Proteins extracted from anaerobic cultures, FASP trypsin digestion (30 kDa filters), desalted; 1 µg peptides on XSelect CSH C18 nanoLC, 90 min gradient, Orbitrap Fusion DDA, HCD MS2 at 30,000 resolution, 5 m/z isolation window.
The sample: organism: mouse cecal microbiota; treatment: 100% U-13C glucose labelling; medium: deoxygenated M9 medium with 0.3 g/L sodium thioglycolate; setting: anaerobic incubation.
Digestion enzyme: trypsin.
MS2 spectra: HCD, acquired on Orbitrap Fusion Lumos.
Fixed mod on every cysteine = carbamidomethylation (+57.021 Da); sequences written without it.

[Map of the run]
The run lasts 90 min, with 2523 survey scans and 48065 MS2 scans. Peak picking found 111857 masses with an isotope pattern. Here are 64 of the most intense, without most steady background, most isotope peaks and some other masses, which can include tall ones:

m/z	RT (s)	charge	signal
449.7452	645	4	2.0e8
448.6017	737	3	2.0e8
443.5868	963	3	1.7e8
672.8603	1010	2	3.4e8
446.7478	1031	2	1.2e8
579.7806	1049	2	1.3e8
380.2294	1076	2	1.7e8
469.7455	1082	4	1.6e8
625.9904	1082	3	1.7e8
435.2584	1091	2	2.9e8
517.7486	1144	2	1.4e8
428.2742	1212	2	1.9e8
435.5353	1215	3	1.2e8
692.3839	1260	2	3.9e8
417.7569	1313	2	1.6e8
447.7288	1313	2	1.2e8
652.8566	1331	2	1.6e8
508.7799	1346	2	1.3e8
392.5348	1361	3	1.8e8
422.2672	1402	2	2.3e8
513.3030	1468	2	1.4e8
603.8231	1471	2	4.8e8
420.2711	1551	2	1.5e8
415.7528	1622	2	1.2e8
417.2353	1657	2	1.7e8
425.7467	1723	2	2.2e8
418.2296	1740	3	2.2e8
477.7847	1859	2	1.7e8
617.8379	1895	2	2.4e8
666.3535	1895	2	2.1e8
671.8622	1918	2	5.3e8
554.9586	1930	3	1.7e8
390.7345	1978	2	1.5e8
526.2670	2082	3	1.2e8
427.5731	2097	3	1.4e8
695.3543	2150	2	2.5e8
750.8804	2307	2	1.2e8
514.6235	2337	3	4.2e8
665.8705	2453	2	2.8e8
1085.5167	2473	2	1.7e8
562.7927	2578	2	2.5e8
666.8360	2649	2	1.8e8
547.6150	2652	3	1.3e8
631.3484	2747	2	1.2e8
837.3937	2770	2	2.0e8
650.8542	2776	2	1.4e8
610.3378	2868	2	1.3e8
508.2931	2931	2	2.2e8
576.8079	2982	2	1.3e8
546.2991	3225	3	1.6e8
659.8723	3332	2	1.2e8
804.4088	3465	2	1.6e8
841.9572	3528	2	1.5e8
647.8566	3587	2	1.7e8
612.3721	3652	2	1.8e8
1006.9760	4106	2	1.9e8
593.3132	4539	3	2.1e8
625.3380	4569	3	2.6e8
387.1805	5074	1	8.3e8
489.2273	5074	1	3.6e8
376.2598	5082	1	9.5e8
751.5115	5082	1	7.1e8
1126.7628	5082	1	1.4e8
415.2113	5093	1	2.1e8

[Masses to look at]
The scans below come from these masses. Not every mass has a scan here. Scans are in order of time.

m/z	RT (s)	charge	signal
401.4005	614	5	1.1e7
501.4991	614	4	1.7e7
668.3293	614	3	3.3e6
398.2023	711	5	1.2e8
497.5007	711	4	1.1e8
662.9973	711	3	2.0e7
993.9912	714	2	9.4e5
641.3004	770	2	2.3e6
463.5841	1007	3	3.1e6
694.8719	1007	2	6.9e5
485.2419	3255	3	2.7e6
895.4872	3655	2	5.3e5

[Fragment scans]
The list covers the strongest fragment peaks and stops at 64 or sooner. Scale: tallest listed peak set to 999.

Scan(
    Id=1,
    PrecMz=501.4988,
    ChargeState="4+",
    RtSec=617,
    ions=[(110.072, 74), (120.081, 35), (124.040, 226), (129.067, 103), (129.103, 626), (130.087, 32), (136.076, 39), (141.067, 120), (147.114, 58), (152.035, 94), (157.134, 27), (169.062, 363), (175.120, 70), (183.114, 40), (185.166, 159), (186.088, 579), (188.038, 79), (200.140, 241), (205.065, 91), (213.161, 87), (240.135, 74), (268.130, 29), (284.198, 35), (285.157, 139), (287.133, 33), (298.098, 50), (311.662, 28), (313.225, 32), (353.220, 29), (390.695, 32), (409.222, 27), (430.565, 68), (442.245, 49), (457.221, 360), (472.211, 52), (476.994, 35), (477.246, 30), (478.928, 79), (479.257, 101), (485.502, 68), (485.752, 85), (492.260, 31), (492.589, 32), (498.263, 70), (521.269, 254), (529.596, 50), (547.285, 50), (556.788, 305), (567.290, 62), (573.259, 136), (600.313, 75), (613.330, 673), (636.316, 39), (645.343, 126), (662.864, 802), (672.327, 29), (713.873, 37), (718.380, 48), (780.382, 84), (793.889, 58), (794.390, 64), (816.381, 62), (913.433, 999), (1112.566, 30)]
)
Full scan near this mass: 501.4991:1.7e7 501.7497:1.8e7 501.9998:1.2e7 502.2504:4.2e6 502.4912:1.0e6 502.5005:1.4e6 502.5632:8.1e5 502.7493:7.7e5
Ions assigned: y1 at 147.114, y6 at 780.382, y6²⁺ at 390.695, y11²⁺ at 645.343, y11³⁺ at 430.565, y12²⁺ at 713.873, y13²⁺ at 793.889, y13³⁺ at 529.596, y14³⁺ at 567.290, y15³⁺ at 600.313, b2 at 205.065, y1-H2O at 129.103, y1-NH3 at 130.087, b2-CH4SO at 141.067, b3-CH4SO at 240.135, b4-CH4SO at 353.220, precursor-CH4SO⁴⁺ at 485.502, immonium H at 110.072, immonium F at 120.081, precursor-CH4SO⁴⁺ isotope at 485.752, y13²⁺ isotope at 794.390
Peptide call: GM[Oxidation]VICHPGQVKPHDHFK, probability 90%

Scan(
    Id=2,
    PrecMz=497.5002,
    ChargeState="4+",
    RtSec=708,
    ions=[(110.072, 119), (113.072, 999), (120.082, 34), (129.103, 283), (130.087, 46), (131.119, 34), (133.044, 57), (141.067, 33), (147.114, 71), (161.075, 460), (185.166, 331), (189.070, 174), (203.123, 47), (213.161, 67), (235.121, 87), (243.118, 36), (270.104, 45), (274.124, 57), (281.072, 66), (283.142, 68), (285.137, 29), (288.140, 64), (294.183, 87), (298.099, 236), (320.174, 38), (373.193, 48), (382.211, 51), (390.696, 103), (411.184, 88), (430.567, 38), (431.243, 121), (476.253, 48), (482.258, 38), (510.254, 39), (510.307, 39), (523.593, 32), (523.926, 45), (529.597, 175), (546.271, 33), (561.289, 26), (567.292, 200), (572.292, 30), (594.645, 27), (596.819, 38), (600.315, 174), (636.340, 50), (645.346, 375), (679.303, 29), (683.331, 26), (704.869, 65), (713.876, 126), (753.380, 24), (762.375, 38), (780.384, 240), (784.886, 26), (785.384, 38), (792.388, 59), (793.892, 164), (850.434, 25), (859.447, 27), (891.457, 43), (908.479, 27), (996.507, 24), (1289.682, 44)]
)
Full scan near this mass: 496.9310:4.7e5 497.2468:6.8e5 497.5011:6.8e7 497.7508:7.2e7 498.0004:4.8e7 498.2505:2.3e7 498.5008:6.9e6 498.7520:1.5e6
Compared with scan 1, this peptide measures about 15.99 Da lighter. Recurring here: scan 1's y6²⁺, y11²⁺, y11³⁺, y12²⁺, y13²⁺, y13³⁺, y14³⁺ and y15³⁺. Shifted by that mass: that scan's b2 to 189.070.
Ions assigned: y1 at 147.114, y2 at 294.183, y3 at 431.243, y4 at 546.271, y5 at 683.331, y6 at 780.384, y6²⁺ at 390.696, y7 at 908.479, y10²⁺ at 596.819, y11 at 1289.682, y11²⁺ at 645.346, y11³⁺ at 430.567, y12²⁺ at 713.876, y12³⁺ at 476.253, y13²⁺ at 793.892, y13³⁺ at 529.597, y14²⁺ at 850.434, y14³⁺ at 567.292, y15³⁺ at 600.315, b2 at 189.070, b3 at 288.140, y1-H2O at 129.103, y1-NH3 at 130.087, y6-H2O at 762.375, y7-NH3 at 891.457, y11-H2O²⁺ at 636.340, y12-H2O²⁺ at 704.869, y13-H2O²⁺ at 784.886, y13-NH3²⁺ at 785.384, a2 at 161.075, VI-CO internal at 185.166, VI internal at 213.161, HP internal at 235.121, CH-CO internal at 270.104, IC internal at 274.124, PGQ internal at 283.142, HF internal at 285.137, CH internal at 298.099, VIC internal at 373.193, PGQV internal at 382.211, ICH internal at 411.184, VICH internal at 510.254, PGQVK internal at 510.307, immonium H at 110.072, immonium F at 120.082, immonium C(cam) at 133.044
Peptide call: GMVICHPGQVKPHDHFK, probability 99%

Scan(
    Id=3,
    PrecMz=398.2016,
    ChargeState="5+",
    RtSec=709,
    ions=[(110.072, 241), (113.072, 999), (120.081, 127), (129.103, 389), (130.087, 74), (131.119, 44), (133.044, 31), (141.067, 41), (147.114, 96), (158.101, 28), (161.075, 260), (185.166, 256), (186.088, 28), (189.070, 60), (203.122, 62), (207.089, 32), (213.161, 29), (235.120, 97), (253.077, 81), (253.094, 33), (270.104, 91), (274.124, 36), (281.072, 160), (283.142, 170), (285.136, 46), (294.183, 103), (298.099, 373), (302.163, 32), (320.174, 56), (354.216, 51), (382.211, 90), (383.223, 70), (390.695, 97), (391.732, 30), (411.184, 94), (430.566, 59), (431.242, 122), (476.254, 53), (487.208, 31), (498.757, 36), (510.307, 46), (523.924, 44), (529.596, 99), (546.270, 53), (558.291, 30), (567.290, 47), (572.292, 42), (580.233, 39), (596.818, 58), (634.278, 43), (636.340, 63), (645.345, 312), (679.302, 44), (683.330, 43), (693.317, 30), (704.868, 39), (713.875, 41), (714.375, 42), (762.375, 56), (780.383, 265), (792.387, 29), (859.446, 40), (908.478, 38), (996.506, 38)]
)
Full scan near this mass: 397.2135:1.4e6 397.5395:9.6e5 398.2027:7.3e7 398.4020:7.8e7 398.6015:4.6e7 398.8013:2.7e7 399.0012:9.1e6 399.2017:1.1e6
Same neutral mass as scan 2, at another charge and at about the same time. Recurring here: that scan's y7, y10²⁺, y11²⁺, y11³⁺, y12²⁺, y12³⁺, y13³⁺ and y14³⁺.
Ions assigned: y1 at 147.114, y2 at 294.183, y3 at 431.242, y4 at 546.270, y5 at 683.330, y6 at 780.383, y6²⁺ at 390.695, y7 at 908.478, y10²⁺ at 596.818, y11²⁺ at 645.345, y11³⁺ at 430.566, y12²⁺ at 713.875, y12³⁺ at 476.254, y13³⁺ at 529.596, y14³⁺ at 567.290, b2 at 189.070, y1-H2O at 129.103, y1-NH3 at 130.087, y6-H2O at 762.375, y11-H2O²⁺ at 636.340, y12-H2O²⁺ at 704.868, a2 at 161.075, PGQ internal at 283.142, PGQV internal at 382.211, ICH internal at 411.184, PHDH internal at 487.208, PGQVK internal at 510.307, PHDHF internal at 634.278, immonium H at 110.072, immonium F at 120.081, immonium C(cam) at 133.044, y12²⁺ isotope at 714.375
Peptide call: GMVICHPGQVKPHDHFK, probability 99%

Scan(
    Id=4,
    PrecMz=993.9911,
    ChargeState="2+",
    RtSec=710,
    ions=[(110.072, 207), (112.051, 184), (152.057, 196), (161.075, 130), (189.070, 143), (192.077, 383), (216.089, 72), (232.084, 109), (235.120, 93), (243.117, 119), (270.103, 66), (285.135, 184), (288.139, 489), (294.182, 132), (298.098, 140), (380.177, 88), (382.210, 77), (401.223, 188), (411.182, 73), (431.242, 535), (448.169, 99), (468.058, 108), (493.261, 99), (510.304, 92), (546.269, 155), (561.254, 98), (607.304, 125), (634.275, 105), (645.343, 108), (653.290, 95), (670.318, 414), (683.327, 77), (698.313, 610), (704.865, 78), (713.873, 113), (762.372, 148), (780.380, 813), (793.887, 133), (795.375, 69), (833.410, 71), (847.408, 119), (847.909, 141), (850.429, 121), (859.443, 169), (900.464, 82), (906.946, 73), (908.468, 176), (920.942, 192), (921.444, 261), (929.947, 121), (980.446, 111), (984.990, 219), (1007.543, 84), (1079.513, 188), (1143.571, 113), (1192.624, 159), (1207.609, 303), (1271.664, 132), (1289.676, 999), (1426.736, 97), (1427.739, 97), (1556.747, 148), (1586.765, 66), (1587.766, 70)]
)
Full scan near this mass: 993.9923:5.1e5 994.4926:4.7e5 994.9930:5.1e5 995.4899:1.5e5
Same neutral mass as scan 3, at another charge and at about the same time. Shared peaks include that scan's y2, y3, y4, y5, y6, y7, y11²⁺ and y12²⁺.
Ions assigned: y2 at 294.182, y3 at 431.242, y4 at 546.269, y5 at 683.327, y6 at 780.380, y7 at 908.468, y8 at 1007.543, y10 at 1192.624, y11 at 1289.676, y11²⁺ at 645.343, y12 at 1426.736, y12²⁺ at 713.873, y13 at 1586.765, y13²⁺ at 793.887, y14²⁺ at 850.429, b2 at 189.070, b3 at 288.139, b4 at 401.223, b5 at 561.254, b6 at 698.313, b9 at 980.446, b10 at 1079.513, b11 at 1207.609, b14 at 1556.747, b15²⁺ at 847.408, b16²⁺ at 920.942, y6-H2O at 762.372, y11-H2O at 1271.664, y12-H2O²⁺ at 704.865, a2 at 161.075, a6 at 670.318, precursor-H2O²⁺ at 984.990, HP internal at 235.120, CH-CO internal at 270.103, HF internal at 285.135, CH internal at 298.098, PGQV internal at 382.210, ICH internal at 411.182, PGQVK internal at 510.304, PHDHF internal at 634.275, immonium H at 110.072, b15²⁺ isotope at 847.909, b16²⁺ isotope at 921.444, y12 isotope at 1427.739, y13 isotope at 1587.766
Peptide call: GMVICHPGQVKPHDHFK, probability 99%

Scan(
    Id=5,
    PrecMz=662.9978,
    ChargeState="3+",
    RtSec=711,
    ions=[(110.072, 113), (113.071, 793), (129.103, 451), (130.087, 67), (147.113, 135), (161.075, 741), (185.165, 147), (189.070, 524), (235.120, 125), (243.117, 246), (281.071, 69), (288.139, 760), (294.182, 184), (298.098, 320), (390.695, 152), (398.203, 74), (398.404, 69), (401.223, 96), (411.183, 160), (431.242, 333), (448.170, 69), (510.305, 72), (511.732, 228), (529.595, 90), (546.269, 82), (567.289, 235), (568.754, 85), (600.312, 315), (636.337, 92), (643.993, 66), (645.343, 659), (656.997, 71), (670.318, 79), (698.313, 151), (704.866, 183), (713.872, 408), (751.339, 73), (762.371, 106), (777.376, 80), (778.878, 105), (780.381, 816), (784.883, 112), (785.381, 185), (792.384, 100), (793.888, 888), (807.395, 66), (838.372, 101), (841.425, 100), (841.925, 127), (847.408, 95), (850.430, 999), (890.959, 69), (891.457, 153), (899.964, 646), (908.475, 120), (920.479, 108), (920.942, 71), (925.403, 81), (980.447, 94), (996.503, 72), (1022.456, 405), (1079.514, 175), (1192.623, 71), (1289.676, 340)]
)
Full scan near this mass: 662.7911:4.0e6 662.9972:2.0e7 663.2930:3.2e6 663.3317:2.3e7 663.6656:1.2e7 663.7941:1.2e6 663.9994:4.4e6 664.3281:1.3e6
The same neutral mass as scan 3, in a different charge state and at about the same time. Shared peaks include that scan's y3, y4, y6, y6²⁺, y7, y11²⁺, y12²⁺ and y14³⁺.
Ions assigned: y1 at 147.113, y2 at 294.182, y3 at 431.242, y4 at 546.269, y6 at 780.381, y6²⁺ at 390.695, y7 at 908.475, y10 at 1192.623, y11 at 1289.676, y11²⁺ at 645.343, y12²⁺ at 713.872, y13²⁺ at 793.888, y14²⁺ at 850.430, y14³⁺ at 567.289, y15²⁺ at 899.964, y15³⁺ at 600.312, y16³⁺ at 643.993, b2 at 189.070, b3 at 288.139, b4 at 401.223, b6 at 698.313, b9 at 980.447, b10 at 1079.514, b14²⁺ at 778.878, b15²⁺ at 847.408, b16²⁺ at 920.942, y1-H2O at 129.103, y1-NH3 at 130.087, y6-H2O at 762.371, y7-NH3 at 891.457, y11-H2O²⁺ at 636.337, y12-H2O²⁺ at 704.866, y13-H2O²⁺ at 784.883, y13-NH3²⁺ at 785.381, y14-H2O²⁺ at 841.425, y14-NH3²⁺ at 841.925, y15-H2O²⁺ at 890.959, a2 at 161.075, a6 at 670.318, precursor-H2O³⁺ at 656.997, HP internal at 235.120, CH internal at 298.098, ICH internal at 411.183, PGQVK internal at 510.305, immonium H at 110.072
Peptide call: GMVICHPGQVKPHDHFK, probability 99%
Apparently also in the isolation window: TSNPSSGEFQDR/2 at m/z 662.79, with y6 at 751.339, y7 at 838.372, y8 at 925.403, y9 at 1022.456

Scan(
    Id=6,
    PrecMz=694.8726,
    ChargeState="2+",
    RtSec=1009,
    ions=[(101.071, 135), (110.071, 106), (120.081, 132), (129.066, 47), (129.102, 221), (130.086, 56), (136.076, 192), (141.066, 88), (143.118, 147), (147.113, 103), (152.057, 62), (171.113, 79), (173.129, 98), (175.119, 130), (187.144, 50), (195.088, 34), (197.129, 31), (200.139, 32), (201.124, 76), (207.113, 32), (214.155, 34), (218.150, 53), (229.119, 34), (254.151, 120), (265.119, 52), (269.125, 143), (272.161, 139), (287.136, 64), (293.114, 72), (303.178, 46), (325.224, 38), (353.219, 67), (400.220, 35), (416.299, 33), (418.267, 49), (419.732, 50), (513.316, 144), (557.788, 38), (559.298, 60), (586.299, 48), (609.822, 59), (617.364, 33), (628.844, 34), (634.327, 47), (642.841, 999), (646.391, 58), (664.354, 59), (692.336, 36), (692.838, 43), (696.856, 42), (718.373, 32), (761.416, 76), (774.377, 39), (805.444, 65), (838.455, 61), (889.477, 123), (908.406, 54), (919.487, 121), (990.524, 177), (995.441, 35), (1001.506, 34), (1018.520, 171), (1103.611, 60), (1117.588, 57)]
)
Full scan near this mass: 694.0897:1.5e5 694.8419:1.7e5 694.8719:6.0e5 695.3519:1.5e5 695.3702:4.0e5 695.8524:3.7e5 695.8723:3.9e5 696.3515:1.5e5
Ions assigned: y1 at 147.113, y3 at 416.299, y5 at 646.391, y6 at 761.416, y7 at 889.477, y8 at 1018.520, y9 at 1117.588, y9²⁺ at 559.298, y10²⁺ at 609.822, b2 at 171.113, b3 at 272.161, y1-H2O at 129.102, y1-NH3 at 130.086, b3-H2O at 254.151, b4-H2O at 353.219, a2 at 143.118, immonium Q at 101.071
Peptide call: GLTVEQDTQ[Deamidated]LRK, probability 98%

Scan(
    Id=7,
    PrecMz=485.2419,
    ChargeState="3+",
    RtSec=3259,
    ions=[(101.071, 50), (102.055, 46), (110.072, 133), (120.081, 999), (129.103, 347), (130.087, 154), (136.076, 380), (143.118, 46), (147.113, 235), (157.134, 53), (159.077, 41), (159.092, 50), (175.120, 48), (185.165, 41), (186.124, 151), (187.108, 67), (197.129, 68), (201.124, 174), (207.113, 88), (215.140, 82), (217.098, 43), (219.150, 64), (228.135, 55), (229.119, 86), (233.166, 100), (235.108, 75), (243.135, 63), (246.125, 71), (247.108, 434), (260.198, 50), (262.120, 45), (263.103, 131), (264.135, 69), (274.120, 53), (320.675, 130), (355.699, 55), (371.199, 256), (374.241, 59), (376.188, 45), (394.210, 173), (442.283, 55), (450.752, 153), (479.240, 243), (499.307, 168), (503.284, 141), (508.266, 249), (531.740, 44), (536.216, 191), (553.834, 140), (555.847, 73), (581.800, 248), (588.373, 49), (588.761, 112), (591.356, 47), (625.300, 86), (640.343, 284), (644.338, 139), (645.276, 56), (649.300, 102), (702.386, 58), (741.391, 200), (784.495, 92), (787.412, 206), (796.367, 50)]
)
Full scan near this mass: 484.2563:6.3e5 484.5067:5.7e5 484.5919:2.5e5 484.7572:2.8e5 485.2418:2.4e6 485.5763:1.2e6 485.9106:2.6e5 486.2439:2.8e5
Ions assigned: y1 at 147.113, y2 at 260.198, y3 at 374.241, y4 at 503.284, y5 at 640.343, y5²⁺ at 320.675, y6 at 787.412, y6²⁺ at 394.210, y7²⁺ at 450.752, y8²⁺ at 508.266, y9²⁺ at 581.800, y1-H2O at 129.103, y1-NH3 at 130.087, b2-H2O at 274.120, b4-H2O at 536.216, b5-H2O at 649.300, b6-H2O at 796.367, b8-H2O²⁺ at 531.740, b9-H2O²⁺ at 588.761, a1 at 101.071, a2 at 264.135, precursor-H2O³⁺ at 479.240, DI-CO internal at 201.124, NL internal at 228.135, DI internal at 229.119, FD-CO internal at 235.108, FD internal at 263.103, FDI internal at 376.188, immonium E at 102.055, immonium H at 110.072, immonium F at 120.081, immonium Y at 136.076
Peptide call: QYFDIFHENLK, probability 99%

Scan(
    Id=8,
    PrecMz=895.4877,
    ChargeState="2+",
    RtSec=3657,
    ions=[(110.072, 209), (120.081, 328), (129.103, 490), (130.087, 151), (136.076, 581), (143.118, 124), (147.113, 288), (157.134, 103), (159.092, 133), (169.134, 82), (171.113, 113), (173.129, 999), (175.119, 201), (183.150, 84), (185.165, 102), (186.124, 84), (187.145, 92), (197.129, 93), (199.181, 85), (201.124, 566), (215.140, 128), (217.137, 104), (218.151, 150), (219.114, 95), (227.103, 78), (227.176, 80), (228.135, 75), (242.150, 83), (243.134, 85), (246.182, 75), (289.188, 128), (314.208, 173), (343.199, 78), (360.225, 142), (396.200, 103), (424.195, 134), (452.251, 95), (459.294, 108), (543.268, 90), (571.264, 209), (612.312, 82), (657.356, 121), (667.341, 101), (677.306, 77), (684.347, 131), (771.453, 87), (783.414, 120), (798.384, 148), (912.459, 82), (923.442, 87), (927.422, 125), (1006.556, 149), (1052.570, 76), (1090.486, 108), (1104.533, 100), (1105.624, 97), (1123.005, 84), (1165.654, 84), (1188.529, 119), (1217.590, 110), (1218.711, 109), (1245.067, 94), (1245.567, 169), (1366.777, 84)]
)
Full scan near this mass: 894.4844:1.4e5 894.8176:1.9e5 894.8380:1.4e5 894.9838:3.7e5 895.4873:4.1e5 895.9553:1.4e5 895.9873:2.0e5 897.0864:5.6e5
Ions assigned: nothing assigned
Peptide call: no confident match

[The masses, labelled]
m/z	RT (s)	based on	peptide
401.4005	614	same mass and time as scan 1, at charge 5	GM[Oxidation]VICHPGQVKPHDHFK
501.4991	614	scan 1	GM[Oxidation]VICHPGQVKPHDHFK
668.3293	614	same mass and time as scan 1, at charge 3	GM[Oxidation]VICHPGQVKPHDHFK
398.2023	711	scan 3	GMVICHPGQVKPHDHFK
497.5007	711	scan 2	GMVICHPGQVKPHDHFK
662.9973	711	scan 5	GMVICHPGQVKPHDHFK
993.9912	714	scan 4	GMVICHPGQVKPHDHFK
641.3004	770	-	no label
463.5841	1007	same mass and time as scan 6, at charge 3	GLTVEQDTQ[Deamidated]LRK
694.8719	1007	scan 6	GLTVEQDTQ[Deamidated]LRK
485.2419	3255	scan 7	QYFDIFHENLK
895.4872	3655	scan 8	no label